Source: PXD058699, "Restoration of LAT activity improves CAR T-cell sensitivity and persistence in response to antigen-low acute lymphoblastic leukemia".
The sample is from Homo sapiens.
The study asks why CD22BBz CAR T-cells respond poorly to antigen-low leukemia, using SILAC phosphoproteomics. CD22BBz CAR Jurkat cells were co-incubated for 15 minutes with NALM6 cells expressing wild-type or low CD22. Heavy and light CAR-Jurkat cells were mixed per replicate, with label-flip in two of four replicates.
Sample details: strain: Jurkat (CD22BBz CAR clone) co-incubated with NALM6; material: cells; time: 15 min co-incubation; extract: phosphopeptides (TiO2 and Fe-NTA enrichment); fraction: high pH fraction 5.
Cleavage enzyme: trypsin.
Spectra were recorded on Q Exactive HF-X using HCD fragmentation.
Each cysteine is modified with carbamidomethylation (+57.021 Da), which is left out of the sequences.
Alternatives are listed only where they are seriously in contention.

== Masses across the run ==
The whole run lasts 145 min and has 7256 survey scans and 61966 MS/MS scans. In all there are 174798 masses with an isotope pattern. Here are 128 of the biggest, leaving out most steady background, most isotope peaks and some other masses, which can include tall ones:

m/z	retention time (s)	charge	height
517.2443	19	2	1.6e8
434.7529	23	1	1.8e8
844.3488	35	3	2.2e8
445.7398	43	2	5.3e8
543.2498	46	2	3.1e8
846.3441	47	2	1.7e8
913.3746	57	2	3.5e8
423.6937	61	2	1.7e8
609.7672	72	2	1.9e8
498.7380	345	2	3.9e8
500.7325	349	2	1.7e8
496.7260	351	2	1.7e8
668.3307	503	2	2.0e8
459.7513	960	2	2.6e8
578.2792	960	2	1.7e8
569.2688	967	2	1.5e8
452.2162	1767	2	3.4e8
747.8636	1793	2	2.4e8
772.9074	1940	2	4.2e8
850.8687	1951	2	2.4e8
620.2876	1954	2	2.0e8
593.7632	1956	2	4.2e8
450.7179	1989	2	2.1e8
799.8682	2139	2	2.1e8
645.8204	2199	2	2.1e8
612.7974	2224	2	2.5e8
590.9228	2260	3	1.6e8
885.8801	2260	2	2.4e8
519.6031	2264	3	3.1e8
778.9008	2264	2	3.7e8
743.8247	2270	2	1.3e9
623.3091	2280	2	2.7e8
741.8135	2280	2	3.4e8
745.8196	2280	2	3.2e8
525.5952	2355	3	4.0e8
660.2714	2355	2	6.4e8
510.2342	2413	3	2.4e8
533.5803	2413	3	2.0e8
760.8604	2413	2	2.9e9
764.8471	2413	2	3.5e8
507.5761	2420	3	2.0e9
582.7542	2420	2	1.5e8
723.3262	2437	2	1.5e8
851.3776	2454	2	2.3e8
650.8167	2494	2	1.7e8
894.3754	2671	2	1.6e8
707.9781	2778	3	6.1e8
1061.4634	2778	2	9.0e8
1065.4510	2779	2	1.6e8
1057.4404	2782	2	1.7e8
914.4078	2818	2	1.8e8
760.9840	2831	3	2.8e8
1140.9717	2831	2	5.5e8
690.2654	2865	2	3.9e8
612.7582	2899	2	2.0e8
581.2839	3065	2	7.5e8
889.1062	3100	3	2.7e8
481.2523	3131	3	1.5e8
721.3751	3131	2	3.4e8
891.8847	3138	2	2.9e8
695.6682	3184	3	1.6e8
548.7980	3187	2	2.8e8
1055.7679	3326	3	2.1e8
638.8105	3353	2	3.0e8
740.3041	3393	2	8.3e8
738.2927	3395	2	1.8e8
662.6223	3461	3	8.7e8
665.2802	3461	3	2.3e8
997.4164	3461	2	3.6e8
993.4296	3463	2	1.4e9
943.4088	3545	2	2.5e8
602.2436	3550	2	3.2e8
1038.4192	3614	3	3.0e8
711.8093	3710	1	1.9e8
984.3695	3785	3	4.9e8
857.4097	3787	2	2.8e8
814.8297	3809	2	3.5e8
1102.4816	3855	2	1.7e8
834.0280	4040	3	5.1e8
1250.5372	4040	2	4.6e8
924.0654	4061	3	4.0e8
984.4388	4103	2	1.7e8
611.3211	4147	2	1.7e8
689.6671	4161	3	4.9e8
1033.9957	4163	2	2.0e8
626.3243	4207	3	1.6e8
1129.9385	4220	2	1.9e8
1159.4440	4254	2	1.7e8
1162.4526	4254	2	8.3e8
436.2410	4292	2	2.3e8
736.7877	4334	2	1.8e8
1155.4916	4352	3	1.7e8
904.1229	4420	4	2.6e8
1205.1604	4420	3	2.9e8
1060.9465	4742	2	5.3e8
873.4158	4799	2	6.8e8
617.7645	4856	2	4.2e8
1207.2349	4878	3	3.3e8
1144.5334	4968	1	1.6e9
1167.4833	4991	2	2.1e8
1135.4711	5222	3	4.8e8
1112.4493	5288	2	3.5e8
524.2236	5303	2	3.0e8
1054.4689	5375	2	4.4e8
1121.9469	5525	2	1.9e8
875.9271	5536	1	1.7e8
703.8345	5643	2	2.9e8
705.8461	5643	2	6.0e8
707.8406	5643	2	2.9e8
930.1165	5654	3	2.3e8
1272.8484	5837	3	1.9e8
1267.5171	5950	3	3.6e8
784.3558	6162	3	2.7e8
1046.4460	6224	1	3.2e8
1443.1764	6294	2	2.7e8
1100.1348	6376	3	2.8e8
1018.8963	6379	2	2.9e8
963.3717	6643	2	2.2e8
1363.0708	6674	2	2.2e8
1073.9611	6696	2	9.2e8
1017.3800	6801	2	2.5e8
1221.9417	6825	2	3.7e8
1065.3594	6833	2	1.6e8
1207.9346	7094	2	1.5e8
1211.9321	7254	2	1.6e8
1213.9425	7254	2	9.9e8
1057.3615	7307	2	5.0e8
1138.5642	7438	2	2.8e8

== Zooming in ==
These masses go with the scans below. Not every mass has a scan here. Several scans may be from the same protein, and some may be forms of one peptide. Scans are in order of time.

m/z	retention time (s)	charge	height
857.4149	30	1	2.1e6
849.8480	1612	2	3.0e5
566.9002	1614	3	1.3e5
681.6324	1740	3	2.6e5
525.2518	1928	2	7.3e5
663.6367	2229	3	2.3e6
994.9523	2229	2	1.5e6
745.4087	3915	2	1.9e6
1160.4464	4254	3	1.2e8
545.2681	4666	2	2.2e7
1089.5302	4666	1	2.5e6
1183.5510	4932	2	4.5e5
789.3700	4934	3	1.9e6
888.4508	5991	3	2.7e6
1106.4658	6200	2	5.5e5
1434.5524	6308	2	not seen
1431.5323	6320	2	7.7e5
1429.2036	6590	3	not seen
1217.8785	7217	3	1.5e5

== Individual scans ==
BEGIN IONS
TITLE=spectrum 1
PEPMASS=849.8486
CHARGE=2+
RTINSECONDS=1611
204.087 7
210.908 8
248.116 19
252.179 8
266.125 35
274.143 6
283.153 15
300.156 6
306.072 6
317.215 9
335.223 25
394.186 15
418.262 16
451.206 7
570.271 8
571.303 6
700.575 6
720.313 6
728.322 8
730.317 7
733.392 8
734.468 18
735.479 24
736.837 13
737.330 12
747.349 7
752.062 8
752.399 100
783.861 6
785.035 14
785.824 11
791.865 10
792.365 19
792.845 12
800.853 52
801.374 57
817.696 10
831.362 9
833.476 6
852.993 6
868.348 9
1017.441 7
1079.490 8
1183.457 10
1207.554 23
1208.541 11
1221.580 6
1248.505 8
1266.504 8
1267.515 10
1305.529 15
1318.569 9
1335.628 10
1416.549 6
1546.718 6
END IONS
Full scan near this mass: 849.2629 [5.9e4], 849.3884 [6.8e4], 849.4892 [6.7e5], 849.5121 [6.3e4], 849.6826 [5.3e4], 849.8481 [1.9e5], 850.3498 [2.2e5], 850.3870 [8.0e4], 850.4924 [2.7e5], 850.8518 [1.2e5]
Top hit: GAHQGACADWET(ph)PSK(+4)
Match confidence: 95%
Source protein: Zinc finger protein 317 (ZNF317, Q96PQ6)
Annotation:
- y3, 335.223
- y6, 831.362
- y8, 1017.441
- y10, 1248.505
- y11, 1305.529
- y13++, 785.824
- b3, 266.125
- b4, 394.186
- b5, 451.206
- b9, 868.348
- b11, 1183.457
- y3-H2O, 317.215
- y4-H3PO4, 418.262
- y6-H3PO4, 733.392
- y9-H3PO4, 1079.490
- y11-H3PO4, 1207.554
- y12-H3PO4, 1335.628
- y12-NH3, 1416.549
- y13-H3PO4++, 736.837
- b3-H2O, 248.116
- b12-H3PO4, 1266.504
- parent-H3PO4++, 800.853
- b12-H3PO4 13C, 1267.515

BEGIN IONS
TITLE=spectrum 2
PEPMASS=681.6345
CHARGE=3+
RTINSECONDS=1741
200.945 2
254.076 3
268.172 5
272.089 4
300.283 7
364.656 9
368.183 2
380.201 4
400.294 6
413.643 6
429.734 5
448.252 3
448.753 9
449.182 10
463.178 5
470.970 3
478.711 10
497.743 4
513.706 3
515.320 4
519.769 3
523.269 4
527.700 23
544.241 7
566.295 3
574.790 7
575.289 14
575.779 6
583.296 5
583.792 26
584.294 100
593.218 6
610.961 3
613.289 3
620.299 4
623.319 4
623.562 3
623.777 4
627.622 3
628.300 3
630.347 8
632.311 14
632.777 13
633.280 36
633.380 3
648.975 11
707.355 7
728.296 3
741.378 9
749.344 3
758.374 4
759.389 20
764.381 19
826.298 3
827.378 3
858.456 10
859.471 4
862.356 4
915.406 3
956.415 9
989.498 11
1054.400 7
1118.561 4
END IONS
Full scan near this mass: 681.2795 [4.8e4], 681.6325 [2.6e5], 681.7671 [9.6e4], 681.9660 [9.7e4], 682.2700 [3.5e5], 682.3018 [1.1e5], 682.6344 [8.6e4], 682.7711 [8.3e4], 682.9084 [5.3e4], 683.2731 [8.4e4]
Top hit: HR(+6)EDS(ph)DVEMVEDDSR(+6)K(+4)
Match confidence: 99%
Source protein: DNA mismatch repair protein Mlh1 (MLH1, P40692)
Annotation:
- y3, 400.294
- y4, 515.320
- y5, 630.347
- y6, 759.389
- y6++, 380.201
- y7, 858.456
- y7++, 429.734
- y8, 989.498
- y9, 1118.561
- b6, 826.298
- b6++, 413.643
- b7++, 463.178
- b8, 1054.400
- b8++, 527.700
- b9++, 593.218
- y6-H2O, 741.378
- b5-H3PO4, 613.289
- b6-H3PO4, 728.296
- b6-H3PO4++, 364.656
- b7-H3PO4, 827.378
- b8-H3PO4, 956.415
- b8-H3PO4++, 478.711
- b9-H3PO4++, 544.241
- parent-H3PO4+++, 648.975

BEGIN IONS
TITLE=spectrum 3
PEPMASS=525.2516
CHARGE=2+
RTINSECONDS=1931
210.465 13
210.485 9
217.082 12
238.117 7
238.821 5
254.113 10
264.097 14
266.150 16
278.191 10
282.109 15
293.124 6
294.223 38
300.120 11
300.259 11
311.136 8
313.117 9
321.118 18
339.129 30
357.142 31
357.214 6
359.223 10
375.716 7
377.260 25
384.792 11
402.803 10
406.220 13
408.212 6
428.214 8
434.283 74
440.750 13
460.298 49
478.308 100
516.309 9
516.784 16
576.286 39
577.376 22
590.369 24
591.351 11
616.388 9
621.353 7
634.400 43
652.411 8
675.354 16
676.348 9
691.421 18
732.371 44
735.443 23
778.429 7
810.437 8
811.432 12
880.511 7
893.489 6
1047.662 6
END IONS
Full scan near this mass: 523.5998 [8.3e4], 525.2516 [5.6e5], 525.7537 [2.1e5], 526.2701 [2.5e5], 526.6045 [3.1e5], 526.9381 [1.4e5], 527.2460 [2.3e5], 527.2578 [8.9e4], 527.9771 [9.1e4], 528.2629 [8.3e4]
Top hit: ESTGVTT(ph)LR(+6)
Match confidence: 98%
Source protein: Solute carrier family 53 member 1 (XPR1, Q9UBH6)
Annotation:
- y2, 294.223
- y4, 576.286
- y5, 675.354
- y6, 732.371
- b2, 217.082
- y3-H3PO4, 377.260
- y4-H3PO4, 478.308
- y5-H3PO4, 577.376
- y6-H3PO4, 634.400
- y7-H3PO4, 735.443
- y7-H2O++, 408.212
- b3-H2O, 300.120
- b4-H2O, 357.142

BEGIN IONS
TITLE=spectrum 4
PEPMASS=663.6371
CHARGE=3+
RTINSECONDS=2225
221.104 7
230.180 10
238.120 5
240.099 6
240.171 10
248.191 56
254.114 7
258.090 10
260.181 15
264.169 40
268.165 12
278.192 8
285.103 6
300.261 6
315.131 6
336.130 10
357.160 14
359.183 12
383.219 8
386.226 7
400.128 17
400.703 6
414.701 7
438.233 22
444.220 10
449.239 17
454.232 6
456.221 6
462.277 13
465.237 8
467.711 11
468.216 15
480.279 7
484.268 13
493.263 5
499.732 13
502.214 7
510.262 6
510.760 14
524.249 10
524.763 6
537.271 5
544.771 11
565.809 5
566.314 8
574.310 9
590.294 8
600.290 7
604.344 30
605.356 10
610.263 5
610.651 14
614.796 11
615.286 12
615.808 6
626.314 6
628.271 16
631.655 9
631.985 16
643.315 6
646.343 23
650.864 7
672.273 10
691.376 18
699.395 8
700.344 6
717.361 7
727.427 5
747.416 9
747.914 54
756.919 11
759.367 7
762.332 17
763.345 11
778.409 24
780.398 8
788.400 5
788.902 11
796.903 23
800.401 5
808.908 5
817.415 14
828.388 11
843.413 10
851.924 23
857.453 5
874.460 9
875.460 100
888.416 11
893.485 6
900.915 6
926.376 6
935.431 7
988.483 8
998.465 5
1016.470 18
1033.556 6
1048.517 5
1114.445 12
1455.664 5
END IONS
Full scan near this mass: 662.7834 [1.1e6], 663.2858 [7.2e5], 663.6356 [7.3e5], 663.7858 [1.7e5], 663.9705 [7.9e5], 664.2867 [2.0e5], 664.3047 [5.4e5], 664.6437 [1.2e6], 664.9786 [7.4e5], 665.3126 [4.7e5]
Top hit: STS(ph)GPR(+6)PGCQPSSPCVPK(+4)
Match confidence: 95%
Source protein: TRAF-type zinc finger domain-containing protein 1 (TRAFD1, O14545)
Annotation:
- y2, 248.191
- y5, 604.344
- y6, 691.376
- y7, 778.409
- y8, 875.460
- y8++, 438.233
- y14++, 788.902
- y15++, 817.415
- y16++, 900.915
- b10, 1114.445
- y2-H2O, 230.180
- y8-H2O, 857.453
- y9-H2O++, 493.263
- y15-NH3++, 808.908
- y16-H3PO4++, 851.924
- b4-H3PO4, 315.131
- b6-H3PO4, 574.310
- b9-H3PO4, 888.416
- b10-H3PO4, 1016.470
- int. PCV, 357.160

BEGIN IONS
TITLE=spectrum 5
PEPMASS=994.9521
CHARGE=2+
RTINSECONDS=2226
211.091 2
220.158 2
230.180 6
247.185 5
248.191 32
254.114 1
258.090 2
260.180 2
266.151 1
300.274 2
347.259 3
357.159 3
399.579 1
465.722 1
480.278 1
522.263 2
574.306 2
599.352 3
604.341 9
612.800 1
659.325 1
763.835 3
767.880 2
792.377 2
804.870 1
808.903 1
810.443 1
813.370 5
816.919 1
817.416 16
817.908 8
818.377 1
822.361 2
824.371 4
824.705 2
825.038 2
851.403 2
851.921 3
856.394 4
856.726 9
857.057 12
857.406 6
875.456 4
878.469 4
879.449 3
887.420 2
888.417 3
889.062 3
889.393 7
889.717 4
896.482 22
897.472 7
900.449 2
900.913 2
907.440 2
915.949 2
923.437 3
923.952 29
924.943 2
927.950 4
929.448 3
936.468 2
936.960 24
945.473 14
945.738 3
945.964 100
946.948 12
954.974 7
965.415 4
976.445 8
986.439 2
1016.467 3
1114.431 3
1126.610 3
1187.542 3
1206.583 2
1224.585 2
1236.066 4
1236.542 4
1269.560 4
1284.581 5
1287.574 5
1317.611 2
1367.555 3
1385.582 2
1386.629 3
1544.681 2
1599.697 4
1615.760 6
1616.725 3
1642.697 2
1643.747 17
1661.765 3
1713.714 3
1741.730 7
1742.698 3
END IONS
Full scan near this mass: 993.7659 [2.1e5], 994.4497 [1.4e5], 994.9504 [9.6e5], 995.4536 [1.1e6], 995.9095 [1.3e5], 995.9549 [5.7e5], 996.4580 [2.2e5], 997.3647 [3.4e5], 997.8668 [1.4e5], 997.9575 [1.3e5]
The same neutral mass as scan 4, in a different charge state and at about the same time. Recurring here: scan 4's b10, y2, y5, y8, y15++ and y16++.
Top hit: STS(ph)GPR(+6)PGCQPSSPCVPK(+4)
Match confidence: 80%
Source protein: TRAF-type zinc finger domain-containing protein 1 (TRAFD1, O14545), if the peptide is right
Annotation:
- y2, 248.191
- y3, 347.259
- y5, 604.341
- y8, 875.456
- y12, 1317.611
- y12++, 659.325
- y15++, 817.416
- y16++, 900.913
- b10, 1114.431
- b13, 1385.582
- b16, 1741.730
- y2-H2O, 230.180
- y15-NH3++, 808.903
- y16-H3PO4++, 851.921
- b6-H3PO4, 574.306
- b9-H3PO4, 888.417
- b10-H3PO4, 1016.467
- b13-H3PO4, 1287.574
- b13-H2O, 1367.555
- b15-H3PO4, 1544.681
- b16-H3PO4, 1643.747
- b16-H3PO4++, 822.361
- a16, 1713.714
- parent-H3PO4++, 945.964
- parent-NH3++, 986.439
- int. PC, 258.090
- int. PR(+6), 260.180
- int. PCV, 357.159

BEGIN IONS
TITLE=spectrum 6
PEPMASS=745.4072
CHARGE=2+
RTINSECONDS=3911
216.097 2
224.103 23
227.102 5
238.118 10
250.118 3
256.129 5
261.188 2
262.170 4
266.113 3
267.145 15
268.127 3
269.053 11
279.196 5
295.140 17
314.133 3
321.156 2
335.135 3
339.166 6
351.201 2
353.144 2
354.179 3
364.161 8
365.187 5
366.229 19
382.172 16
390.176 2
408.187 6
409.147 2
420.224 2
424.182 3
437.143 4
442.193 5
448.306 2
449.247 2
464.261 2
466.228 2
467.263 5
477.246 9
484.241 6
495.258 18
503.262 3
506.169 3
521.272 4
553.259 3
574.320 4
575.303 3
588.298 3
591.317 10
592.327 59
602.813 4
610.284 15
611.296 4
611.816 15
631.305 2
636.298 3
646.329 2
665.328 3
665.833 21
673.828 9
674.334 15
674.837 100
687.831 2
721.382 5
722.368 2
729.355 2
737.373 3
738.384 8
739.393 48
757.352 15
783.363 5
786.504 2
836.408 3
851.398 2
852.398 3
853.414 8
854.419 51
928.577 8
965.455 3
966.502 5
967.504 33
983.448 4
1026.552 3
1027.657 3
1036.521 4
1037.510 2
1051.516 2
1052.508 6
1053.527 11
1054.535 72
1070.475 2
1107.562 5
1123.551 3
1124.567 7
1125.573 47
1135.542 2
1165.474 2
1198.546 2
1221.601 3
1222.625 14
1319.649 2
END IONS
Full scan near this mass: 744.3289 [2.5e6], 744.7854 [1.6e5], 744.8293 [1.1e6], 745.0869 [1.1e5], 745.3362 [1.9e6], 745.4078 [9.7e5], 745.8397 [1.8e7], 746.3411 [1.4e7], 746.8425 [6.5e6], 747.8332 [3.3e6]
Top hit: no reliable match

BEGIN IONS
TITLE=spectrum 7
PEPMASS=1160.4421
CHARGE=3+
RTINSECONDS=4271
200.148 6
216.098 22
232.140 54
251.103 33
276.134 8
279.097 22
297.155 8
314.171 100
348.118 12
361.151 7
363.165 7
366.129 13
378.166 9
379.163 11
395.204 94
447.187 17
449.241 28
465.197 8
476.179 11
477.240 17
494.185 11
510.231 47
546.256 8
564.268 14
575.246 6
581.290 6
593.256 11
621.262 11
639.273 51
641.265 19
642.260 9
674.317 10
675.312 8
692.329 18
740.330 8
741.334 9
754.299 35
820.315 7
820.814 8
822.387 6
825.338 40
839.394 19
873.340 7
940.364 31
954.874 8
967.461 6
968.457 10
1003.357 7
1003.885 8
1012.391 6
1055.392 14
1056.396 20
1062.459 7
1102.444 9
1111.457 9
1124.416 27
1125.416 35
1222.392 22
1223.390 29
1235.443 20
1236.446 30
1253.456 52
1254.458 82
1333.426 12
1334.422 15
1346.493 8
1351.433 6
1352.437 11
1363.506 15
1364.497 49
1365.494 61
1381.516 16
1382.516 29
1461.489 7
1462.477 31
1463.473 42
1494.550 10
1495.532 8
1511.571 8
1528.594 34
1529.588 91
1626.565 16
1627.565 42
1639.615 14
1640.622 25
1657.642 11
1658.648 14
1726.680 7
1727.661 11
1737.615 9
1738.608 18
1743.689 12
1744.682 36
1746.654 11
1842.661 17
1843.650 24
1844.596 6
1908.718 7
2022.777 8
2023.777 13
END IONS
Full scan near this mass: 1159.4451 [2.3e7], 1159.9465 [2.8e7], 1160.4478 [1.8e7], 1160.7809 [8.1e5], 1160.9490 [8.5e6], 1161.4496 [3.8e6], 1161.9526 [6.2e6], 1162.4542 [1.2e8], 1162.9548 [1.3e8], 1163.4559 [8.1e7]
Top hit: EDLEDLEEEEVSDMGNDDPEMGERAENS(ph)SK as its M+1 isotope
Match confidence: 15%
Lower-ranked matches: EDLEDLEEEEVSDMGNDDPEMGERAENSS(ph)K as its M+1 isotope 15%
These differ only in where the modification sits.
Source protein: U3 small nucleolar ribonucleoprotein protein MPP10 (MPHOSPH10, O00566), if the peptide is right
Annotation for the leading candidate:
- y13, 1529.588
- y20++, 1124.416
- y22++, 1253.456
- b9, 1102.444
- b24++, 1382.516
- y5-H3PO4, 546.256
- y13-H2O, 1511.571
- y14-H2O, 1626.565
- y14-NH3, 1627.565

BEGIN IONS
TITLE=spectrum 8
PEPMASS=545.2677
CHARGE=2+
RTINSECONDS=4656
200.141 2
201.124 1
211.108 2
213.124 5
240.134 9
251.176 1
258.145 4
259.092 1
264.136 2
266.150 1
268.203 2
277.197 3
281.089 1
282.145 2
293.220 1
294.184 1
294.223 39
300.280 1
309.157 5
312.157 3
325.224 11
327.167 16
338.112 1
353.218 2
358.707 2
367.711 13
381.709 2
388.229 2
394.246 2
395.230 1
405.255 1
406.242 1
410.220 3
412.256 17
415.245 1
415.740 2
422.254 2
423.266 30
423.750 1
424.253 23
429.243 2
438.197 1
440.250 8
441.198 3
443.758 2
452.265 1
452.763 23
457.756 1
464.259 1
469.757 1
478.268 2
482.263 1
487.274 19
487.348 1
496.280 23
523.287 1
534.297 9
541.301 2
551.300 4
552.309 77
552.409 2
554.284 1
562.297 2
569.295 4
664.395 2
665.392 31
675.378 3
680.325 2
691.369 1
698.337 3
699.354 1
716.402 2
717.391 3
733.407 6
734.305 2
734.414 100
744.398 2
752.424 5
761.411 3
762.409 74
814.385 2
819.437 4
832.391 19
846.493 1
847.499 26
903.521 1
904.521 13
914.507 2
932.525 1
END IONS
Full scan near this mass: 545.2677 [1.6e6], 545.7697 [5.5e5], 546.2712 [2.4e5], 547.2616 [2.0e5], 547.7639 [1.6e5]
Top hit: SGLS(ph)LEELR(+6)
Match confidence: 99%
Source protein: Kinesin-like protein KIF1B (KIF1B, O60333)
Annotation:
- y2, 294.223
- y3, 423.266
- y4, 552.309
- y5, 665.392
- y6, 832.391
- b3, 258.145
- y2-NH3, 277.197
- y3-H2O, 405.255
- y3-NH3, 406.242
- y4-H2O, 534.297
- y6-H3PO4, 734.414
- y6-H2O, 814.385
- y6-H3PO4++, 367.711
- y7-H3PO4, 847.499
- y7-H3PO4++, 424.253
- y8-H3PO4, 904.521
- y8-H3PO4++, 452.763
- b3-H2O, 240.134
- b4-H3PO4, 327.167
- b5-H3PO4, 440.250
- b6-H3PO4, 569.295
- b7-H3PO4, 698.337
- parent-H3PO4++, 496.280
- int. EE, 259.092
- int. LS(ph), 281.089
- int. GLS(ph), 338.112

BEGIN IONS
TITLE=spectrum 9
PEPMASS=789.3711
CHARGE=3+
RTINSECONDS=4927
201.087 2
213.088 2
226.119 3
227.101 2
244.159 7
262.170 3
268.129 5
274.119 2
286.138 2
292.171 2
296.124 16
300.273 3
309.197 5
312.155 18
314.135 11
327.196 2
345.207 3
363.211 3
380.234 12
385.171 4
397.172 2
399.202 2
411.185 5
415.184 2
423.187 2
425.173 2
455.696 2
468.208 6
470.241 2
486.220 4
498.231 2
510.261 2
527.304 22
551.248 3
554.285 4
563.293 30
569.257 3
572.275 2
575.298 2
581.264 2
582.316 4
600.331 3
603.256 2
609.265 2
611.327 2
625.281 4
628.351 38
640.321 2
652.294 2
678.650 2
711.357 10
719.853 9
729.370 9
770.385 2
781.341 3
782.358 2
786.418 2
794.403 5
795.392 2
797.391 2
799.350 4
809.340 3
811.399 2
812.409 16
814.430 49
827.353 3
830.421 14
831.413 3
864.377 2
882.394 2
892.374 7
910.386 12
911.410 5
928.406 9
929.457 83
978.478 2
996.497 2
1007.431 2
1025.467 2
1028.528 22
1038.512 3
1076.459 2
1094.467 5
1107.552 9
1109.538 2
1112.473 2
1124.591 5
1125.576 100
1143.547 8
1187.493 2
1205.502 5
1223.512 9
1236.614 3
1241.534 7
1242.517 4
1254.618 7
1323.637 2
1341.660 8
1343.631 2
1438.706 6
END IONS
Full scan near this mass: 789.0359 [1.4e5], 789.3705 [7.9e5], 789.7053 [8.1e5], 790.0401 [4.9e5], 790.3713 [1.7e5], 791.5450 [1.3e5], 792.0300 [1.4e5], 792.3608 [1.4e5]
Top hit: EK(+4)T(ph)PSAETPSEPVDWTFAQR(+6)
Match confidence: 90%
Lower-ranked matches: EK(+4)TPS(ph)AETPSEPVDWTFAQR(+6) 5%
These differ only in where the modification sits.
Source protein: Kinesin-like protein KIF1B (KIF1B, O60333)
Annotation for the leading candidate:
- y2, 309.197
- y3, 380.234
- y4, 527.304
- y5, 628.351
- y6, 814.430
- y7, 929.457
- y8, 1028.528
- y9, 1125.576
- y9++, 563.293
- y10, 1254.618
- y11, 1341.660
- y12, 1438.706
- y12++, 719.853
- y13++, 770.385
- b2, 262.170
- b5++, 314.135
- b7, 827.353
- b8, 928.406
- b9, 1025.467
- b10, 1112.473
- b11, 1241.534
- y2-NH3, 292.171
- y3-NH3, 363.211
- y5-NH3, 611.327
- y6-NH3, 797.391
- y6-NH3++, 399.202
- y9-H2O, 1107.552
- y9-H2O++, 554.285
- y10-H2O, 1236.614
- y11-H2O, 1323.637
- b2-H2O, 244.159
- b3-H3PO4, 345.207
- b3-H2O, 425.173
- b3-H2O++, 213.088
- b5-H2O, 609.265
- b6-H3PO4, 600.331
- b7-H3PO4, 729.370
- b7-H2O, 809.340
- b8-H3PO4, 830.421
- b8-H2O, 910.386
- b8-H2O++, 455.696
- b9-H2O, 1007.431
- b10-H2O, 1094.467
- b11-H3PO4, 1143.547
- b11-H2O, 1223.512
- b11-H3PO4++, 572.275
- b16-H2O++, 911.410
- a3, 415.184
- a7, 799.350
- int. AE, 201.087
- int. EP, 227.101
- int. TPS-H2O, 268.129
- int. TPS, 286.138
- int. PVD, 312.155
- int. PSAE, 385.171
- int. PSEP, 411.185
- int. PSAET, 486.220
- int. PVDW, 498.231
- int. PSEPVD, 625.281

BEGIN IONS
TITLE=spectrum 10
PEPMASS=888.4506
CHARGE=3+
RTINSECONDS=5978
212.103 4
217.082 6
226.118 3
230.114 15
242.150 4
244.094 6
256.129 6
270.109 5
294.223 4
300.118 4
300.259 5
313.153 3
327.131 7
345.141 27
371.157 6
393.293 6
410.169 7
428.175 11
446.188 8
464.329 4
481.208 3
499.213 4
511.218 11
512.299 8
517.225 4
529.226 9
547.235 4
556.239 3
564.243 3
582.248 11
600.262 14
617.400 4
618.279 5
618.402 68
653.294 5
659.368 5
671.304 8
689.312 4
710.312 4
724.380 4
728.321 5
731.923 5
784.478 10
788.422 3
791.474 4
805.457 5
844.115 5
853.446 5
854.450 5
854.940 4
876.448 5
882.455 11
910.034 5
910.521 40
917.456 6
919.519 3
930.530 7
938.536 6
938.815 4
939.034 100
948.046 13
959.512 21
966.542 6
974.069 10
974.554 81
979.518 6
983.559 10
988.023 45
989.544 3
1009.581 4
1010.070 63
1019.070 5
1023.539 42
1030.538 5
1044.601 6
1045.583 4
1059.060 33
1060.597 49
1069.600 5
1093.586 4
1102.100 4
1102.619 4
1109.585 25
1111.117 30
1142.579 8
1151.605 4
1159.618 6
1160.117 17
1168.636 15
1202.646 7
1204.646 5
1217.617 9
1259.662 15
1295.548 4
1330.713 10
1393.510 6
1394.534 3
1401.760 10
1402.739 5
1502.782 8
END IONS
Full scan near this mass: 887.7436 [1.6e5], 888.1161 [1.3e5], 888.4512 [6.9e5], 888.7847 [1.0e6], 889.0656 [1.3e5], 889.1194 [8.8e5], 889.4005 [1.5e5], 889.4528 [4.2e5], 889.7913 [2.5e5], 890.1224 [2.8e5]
Top hit: TGADTTAAGPLFQQR(+6)PYPS(ph)PGAVLR(+6)
Match confidence: 99%
Source protein: Polyglutamine-binding protein 1 (PQBP1, O60828)
Annotation:
- y2, 294.223
- y3, 393.293
- y4, 464.329
- y6, 618.402
- y8, 882.455
- y10, 1142.579
- y14++, 854.450
- y16++, 959.512
- y17++, 988.023
- y18++, 1023.539
- y19++, 1059.060
- y20++, 1109.585
- y21++, 1160.117
- y22++, 1217.617
- b3, 230.114
- b4, 345.141
- b5, 446.188
- b6, 547.235
- b7, 618.279
- b8, 689.312
- y8-H3PO4, 784.478
- y10-H3PO4, 1044.601
- y13-H3PO4++, 731.923
- y14-H3PO4++, 805.457
- y16-H3PO4++, 910.521
- y17-H3PO4++, 939.034
- y17-NH3++, 979.518
- y18-H3PO4++, 974.554
- y19-H3PO4++, 1010.070
- y20-H3PO4++, 1060.597
- y21-H3PO4++, 1111.117
- y21-NH3++, 1151.605
- y22-H3PO4++, 1168.636
- b3-H2O, 212.103
- b4-H2O, 327.131
- b5-H2O, 428.175
- b6-H2O, 529.226
- b7-H2O, 600.262
- b8-H2O, 671.304
- b9-H2O, 728.321
- int. DT, 217.082
- int. AGP, 226.118
- int. GAD, 244.094

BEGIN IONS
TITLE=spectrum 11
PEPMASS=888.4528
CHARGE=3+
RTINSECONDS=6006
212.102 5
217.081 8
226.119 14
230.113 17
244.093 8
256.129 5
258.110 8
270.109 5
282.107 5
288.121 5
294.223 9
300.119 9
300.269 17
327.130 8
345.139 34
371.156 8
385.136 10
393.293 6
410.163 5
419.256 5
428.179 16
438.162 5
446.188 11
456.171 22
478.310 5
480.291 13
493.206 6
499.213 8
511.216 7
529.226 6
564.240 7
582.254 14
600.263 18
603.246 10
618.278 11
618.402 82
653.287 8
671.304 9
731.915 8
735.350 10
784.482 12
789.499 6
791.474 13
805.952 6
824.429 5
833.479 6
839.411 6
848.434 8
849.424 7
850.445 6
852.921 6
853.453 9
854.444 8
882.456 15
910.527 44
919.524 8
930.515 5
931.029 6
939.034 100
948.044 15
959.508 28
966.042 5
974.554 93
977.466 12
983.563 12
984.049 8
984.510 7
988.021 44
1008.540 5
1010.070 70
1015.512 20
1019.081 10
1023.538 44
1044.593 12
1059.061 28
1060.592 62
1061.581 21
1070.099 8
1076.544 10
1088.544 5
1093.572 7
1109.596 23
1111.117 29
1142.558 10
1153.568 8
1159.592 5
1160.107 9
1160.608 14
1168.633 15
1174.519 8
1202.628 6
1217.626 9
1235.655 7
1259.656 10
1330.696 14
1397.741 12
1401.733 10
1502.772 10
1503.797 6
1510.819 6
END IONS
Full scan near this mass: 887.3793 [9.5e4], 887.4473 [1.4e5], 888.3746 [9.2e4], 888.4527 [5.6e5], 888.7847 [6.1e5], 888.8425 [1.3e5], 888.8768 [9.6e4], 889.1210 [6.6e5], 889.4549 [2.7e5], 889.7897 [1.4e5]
Same precursor as scan 10 and at about the same time. Shared peaks include that scan's y14++, y16++, y17++, y18++, y19++, y20++, y21++ and y22++.
Top hit: TGADTTAAGPLFQQR(+6)PYPS(ph)PGAVLR(+6)
Match confidence: 99%
Source protein: Polyglutamine-binding protein 1 (PQBP1, O60828)
Annotation:
- y2, 294.223
- y3, 393.293
- y6, 618.402
- y8, 882.456
- y10, 1142.558
- y14++, 854.444
- y16++, 959.508
- y17++, 988.021
- y18++, 1023.538
- y19++, 1059.061
- y20++, 1109.596
- y21++, 1160.107
- y22++, 1217.626
- b3, 230.113
- b4, 345.139
- b5, 446.188
- b7, 618.278
- y8-H3PO4, 784.482
- y10-H3PO4, 1044.593
- y13-H3PO4++, 731.915
- y16-H3PO4++, 910.527
- y17-H3PO4++, 939.034
- y18-H3PO4++, 974.554
- y19-H3PO4++, 1010.070
- y20-H3PO4++, 1060.592
- y21-H3PO4++, 1111.117
- y22-H3PO4++, 1168.633
- b3-H2O, 212.102
- b4-H2O, 327.130
- b5-H2O, 428.179
- b6-H2O, 529.226
- b7-H2O, 600.263
- b8-H2O, 671.304
- int. DT, 217.081
- int. AGP, 226.119
- int. GAD, 244.093
- int. ADT-H2O, 270.109
- int. ADT, 288.121
- y21++ 13C, 1160.608

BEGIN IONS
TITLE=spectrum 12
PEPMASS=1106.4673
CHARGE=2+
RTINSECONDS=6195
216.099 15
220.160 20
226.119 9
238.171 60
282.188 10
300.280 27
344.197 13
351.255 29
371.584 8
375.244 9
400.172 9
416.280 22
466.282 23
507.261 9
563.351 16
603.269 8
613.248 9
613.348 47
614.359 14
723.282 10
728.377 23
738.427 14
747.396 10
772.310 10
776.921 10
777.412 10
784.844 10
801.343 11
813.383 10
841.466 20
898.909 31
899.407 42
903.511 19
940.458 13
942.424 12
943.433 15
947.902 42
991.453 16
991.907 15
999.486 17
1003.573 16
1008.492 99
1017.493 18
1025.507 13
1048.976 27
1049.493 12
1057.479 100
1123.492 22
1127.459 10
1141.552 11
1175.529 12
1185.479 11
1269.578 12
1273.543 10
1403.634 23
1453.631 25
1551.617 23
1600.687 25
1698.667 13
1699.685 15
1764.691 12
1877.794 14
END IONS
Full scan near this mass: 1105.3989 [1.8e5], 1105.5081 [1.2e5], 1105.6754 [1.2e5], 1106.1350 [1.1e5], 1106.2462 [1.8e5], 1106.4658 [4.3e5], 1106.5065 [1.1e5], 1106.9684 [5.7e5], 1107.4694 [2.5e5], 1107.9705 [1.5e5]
Top hit: K(+4)SPVFS(ph)DEDS(ph)DLDFDISK(+4)
Match confidence: 99%
Source protein: U3 small nucleolar ribonucleoprotein protein MPP10 (MPHOSPH10, O00566)
Annotation:
- y2, 238.171
- y3, 351.255
- y4, 466.282
- y5, 613.348
- y6, 728.377
- y7, 841.466
- y9, 1123.492
- b2, 220.160
- b4, 416.280
- b5, 563.351
- y9-H3PO4, 1025.507
- y11-H3PO4, 1269.578
- y13-H3PO4, 1551.617
- y14-H3PO4, 1698.667
- y16-H3PO4++, 947.902
- b7-H3PO4, 747.396
- parent-H3PO4++, 1057.479
- int. PVF, 344.197
- y14-H3PO4 13C, 1699.685

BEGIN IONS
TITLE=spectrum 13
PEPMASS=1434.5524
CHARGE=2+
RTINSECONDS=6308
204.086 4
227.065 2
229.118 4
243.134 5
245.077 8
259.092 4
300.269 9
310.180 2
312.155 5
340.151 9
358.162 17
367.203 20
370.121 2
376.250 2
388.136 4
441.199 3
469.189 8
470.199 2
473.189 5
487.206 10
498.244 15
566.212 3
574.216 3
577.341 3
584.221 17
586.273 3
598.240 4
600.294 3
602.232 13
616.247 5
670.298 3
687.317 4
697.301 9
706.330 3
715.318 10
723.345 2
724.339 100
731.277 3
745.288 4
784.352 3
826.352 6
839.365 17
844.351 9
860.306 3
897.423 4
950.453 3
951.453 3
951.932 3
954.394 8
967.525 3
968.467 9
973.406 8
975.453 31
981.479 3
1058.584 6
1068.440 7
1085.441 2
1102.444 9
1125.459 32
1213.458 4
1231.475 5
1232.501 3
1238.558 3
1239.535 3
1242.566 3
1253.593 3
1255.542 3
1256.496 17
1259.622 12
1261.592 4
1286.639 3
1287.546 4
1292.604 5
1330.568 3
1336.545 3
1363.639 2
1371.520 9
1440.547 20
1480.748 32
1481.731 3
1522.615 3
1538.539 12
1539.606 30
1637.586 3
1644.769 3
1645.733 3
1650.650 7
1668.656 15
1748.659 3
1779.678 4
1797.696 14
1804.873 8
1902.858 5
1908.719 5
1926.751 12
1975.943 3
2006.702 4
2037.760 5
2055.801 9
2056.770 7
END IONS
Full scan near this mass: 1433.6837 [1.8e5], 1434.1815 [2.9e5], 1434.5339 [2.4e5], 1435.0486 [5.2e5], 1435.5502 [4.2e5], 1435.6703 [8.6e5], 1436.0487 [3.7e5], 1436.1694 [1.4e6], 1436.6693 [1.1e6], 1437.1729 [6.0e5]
Top hit: EDLEDLEEEEVS(ph)DMGNDDPEMGER(+6)
Match confidence: 90%
Source protein: U3 small nucleolar ribonucleoprotein protein MPP10 (MPHOSPH10, O00566)
Annotation:
- y2, 310.180
- y3, 367.203
- y4, 498.244
- y6, 724.339
- y7, 839.365
- y8, 954.394
- y9, 1068.440
- y10, 1125.459
- y11, 1256.496
- y12, 1371.520
- y13, 1538.539
- y14, 1637.586
- b2, 245.077
- b3, 358.162
- b4, 487.206
- b5, 602.232
- b6, 715.318
- b7, 844.351
- b8, 973.406
- b9, 1102.444
- b10, 1231.475
- b11, 1330.568
- y6-H2O, 706.330
- y13-H3PO4, 1440.547
- y14-H3PO4, 1539.606
- y15-H3PO4, 1668.656
- y16-H3PO4, 1797.696
- y17-H3PO4, 1926.751
- y17-H2O, 2006.702
- y18-H3PO4, 2055.801
- b2-H2O, 227.065
- b3-H2O, 340.151
- b4-H2O, 469.189
- b5-H2O, 584.221
- b6-H2O, 697.301
- b7-H2O, 826.352
- b10-H2O, 1213.458
- a6, 687.317
- int. DL, 229.118
- int. LE, 243.134
- int. EE, 259.092
- int. EEE, 388.136
- int. DLED, 473.189

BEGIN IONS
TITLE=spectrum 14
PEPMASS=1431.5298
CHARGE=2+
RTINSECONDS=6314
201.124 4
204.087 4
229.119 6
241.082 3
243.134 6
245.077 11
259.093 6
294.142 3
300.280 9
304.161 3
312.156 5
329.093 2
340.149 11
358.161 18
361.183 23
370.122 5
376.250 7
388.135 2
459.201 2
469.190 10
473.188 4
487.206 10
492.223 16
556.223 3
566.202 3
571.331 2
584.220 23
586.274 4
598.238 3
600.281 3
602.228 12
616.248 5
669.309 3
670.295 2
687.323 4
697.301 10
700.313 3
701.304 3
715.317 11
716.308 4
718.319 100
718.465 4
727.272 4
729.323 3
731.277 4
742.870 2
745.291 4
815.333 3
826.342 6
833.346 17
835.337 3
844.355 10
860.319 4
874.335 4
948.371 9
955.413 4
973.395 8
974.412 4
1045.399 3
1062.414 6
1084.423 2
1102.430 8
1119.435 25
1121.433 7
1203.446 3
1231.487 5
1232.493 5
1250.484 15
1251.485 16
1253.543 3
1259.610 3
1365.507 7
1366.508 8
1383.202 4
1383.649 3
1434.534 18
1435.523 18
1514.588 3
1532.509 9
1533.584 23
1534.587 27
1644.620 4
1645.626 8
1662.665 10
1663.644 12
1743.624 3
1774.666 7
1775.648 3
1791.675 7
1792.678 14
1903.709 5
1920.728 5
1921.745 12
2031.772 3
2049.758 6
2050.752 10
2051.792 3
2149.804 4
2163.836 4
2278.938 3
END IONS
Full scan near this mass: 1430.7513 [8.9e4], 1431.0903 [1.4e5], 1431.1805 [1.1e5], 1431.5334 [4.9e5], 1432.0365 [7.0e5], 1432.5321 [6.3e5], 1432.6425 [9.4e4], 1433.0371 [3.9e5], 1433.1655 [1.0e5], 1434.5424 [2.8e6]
Against scan 13, the neutral mass is about 6.05 Da lighter. The peaks in common include that scan's b3, b4, b5, b6, b7, b8, b9 and b10. Moved by the same mass: scan 13's y9 to 1062.414, y10 to 1119.435, y13 to 1532.509.
Top hit: EDLEDLEEEEVS(ph)DMGNDDPEMGER
Match confidence: 99%
Source protein: U3 small nucleolar ribonucleoprotein protein MPP10 (MPHOSPH10, O00566)
Annotation:
- y2, 304.161
- y3, 361.183
- y4, 492.223
- y6, 718.319
- y7, 833.346
- y8, 948.371
- y9, 1062.414
- y10, 1119.435
- y11, 1250.484
- y12, 1365.507
- y13, 1532.509
- b2, 245.077
- b3, 358.161
- b4, 487.206
- b5, 602.228
- b6, 715.317
- b7, 844.355
- b8, 973.395
- b9, 1102.430
- b10, 1231.487
- b14, 1743.624
- y6-H2O, 700.313
- y7-H2O, 815.333
- y9-NH3, 1045.399
- y13-H3PO4, 1434.534
- y14-H3PO4, 1533.584
- y16-H3PO4, 1791.675
- y17-H3PO4, 1920.728
- y18-H3PO4, 2049.758
- b3-H2O, 340.149
- b4-H2O, 469.190
- b5-H2O, 584.220
- b6-H2O, 697.301
- b7-H2O, 826.342
- b9-H2O, 1084.423
- b13-H3PO4, 1514.588
- b14-H3PO4, 1645.626
- a6, 687.323
- int. DL-CO, 201.124
- int. DL, 229.119
- int. EE-H2O, 241.082
- int. LE, 243.134
- int. EE, 259.093
- int. EEE-H2O, 370.122
- int. EEE, 388.135
- int. DLED, 473.188
- b10 13C, 1232.493
- y11 13C, 1251.485
- y12 13C, 1366.508
- y14-H3PO4 13C, 1534.587
- y16-H3PO4 13C, 1792.678
- y18-H3PO4 13C, 2050.752

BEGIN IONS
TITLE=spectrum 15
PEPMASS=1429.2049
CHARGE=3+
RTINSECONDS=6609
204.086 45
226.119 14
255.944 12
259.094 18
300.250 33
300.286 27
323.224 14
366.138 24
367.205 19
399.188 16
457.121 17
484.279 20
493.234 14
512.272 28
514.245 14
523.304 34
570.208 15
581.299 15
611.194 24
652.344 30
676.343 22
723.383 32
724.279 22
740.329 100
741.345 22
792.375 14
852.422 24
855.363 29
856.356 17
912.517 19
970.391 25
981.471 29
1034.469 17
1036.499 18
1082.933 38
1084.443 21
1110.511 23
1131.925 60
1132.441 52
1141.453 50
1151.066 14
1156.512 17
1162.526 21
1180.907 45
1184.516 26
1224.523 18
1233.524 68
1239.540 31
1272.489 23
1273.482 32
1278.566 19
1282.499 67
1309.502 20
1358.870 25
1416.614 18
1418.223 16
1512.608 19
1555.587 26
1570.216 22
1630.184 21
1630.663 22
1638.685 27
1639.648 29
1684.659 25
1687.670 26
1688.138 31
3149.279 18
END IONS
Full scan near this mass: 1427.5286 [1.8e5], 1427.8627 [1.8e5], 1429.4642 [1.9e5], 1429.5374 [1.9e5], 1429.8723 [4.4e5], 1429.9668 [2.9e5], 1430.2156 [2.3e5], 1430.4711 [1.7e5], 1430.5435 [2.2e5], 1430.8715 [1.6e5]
Top hit: EEDGS(ph)EIEADDK(+4)EDLEDLEEEEVS(ph)DMGNDDPEM(ox)GER(+6)
Match confidence: 90%
Source protein: U3 small nucleolar ribonucleoprotein protein MPP10 (MPHOSPH10, O00566)
Annotation:
- y3, 367.205
- y4, 514.245
- y6, 740.329
- y7, 855.363
- y8, 970.391
- y9, 1084.443
- y10, 1141.453
- y11, 1272.489
- b2, 259.094
- y14-H3PO4, 1555.587
- y15-H3PO4, 1684.659
- y11 13C, 1273.482

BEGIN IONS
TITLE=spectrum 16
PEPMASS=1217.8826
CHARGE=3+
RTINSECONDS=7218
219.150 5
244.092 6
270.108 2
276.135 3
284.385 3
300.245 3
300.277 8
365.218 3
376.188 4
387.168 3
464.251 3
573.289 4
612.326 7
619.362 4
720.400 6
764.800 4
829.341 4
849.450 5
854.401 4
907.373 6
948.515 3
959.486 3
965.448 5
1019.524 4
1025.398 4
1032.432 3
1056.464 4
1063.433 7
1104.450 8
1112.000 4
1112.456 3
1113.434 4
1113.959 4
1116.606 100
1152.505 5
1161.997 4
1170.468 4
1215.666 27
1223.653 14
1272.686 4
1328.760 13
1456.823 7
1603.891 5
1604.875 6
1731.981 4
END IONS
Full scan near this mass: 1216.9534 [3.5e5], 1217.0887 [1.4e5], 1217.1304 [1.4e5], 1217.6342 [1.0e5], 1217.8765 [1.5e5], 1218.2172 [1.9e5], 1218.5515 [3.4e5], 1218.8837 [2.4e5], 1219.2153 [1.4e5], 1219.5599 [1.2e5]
Top hit: T(ph)PEANSRASS(ph)PCPEFEQFQIVPAVETPYLAR
Match confidence: 45%
Lower-ranked matches: TPEANS(ph)RASS(ph)PCPEFEQFQIVPAVETPYLAR 15%; T(ph)PEANSRAS(ph)SPCPEFEQFQIVPAVETPYLAR 10%; TPEANSRAS(ph)S(ph)PCPEFEQFQIVPAVETPYLAR 5%
These differ only in where the modification sits.
Source protein: Kinesin-like protein KIF1B (KIF1B, O60333), if the peptide is right
Annotation for the leading candidate:
- y5, 619.362
- y6, 720.400
- y7, 849.450
- y8, 948.515
- y10, 1116.606
- y11, 1215.666
- y12, 1328.760
- y13, 1456.823
- y14, 1603.891
- b8, 907.373
- b10-H3PO4, 1063.433
- int. QF, 276.135

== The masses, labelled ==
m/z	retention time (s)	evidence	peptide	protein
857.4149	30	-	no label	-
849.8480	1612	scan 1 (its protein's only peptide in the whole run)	GAHQGACADWET(ph)PSK(+4)	ZNF317 (rests on one peptide)
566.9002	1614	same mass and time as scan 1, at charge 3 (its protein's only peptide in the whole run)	GAHQGACADWET(ph)PSK(+4)	ZNF317 (rests on one peptide)
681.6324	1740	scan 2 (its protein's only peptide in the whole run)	HR(+6)EDS(ph)DVEMVEDDSR(+6)K(+4)	MLH1 (rests on one peptide)
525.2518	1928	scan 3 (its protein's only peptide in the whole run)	ESTGVTT(ph)LR(+6)	XPR1 (rests on one peptide)
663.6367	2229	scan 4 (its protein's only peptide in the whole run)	STS(ph)GPR(+6)PGCQPSSPCVPK(+4)	TRAFD1 (rests on one peptide)
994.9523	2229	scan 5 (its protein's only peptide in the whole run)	STS(ph)GPR(+6)PGCQPSSPCVPK(+4) (uncertain)	TRAFD1, if the peptide is right (rests on one peptide)
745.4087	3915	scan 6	no label	-
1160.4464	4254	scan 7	EDLEDLEEEEVSDMGNDDPEMGERAENS(ph)SK as its M+1 isotope (only a guess)	MPHOSPH10, if the peptide is right
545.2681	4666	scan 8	SGLS(ph)LEELR(+6)	KIF1B
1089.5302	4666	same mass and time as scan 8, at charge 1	SGLS(ph)LEELR(+6)	KIF1B
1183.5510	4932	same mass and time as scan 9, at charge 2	EK(+4)T(ph)PSAETPSEPVDWTFAQR(+6) (site uncertain)	KIF1B
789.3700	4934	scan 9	EK(+4)T(ph)PSAETPSEPVDWTFAQR(+6) (site uncertain)	KIF1B
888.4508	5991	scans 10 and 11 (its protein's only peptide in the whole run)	TGADTTAAGPLFQQR(+6)PYPS(ph)PGAVLR(+6)	PQBP1 (rests on one peptide)
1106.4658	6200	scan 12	K(+4)SPVFS(ph)DEDS(ph)DLDFDISK(+4)	MPHOSPH10
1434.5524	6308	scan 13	EDLEDLEEEEVS(ph)DMGNDDPEMGER(+6)	MPHOSPH10
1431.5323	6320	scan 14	EDLEDLEEEEVS(ph)DMGNDDPEMGER	MPHOSPH10
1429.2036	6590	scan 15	EEDGS(ph)EIEADDK(+4)EDLEDLEEEEVS(ph)DMGNDDPEM(ox)GER(+6)	MPHOSPH10
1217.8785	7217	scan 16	T(ph)PEANSRASS(ph)PCPEFEQFQIVPAVETPYLAR (only a guess)	KIF1B, if the peptide is right

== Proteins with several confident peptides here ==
- Scans 8 and 9: 2 peptides of Kinesin-like protein KIF1B (KIF1B, O60333). These scans cover residues 645-664 and 1054-1062 of its 1816 residues. Scan 16 may belong here too.
- Scans 12, 13, 14 and 15: 3 peptides of U3 small nucleolar ribonucleoprotein protein MPP10 (MPHOSPH10, O00566). These scans cover residues 116-151 and 162-179 of its 681 residues. Scan 7 may belong here too.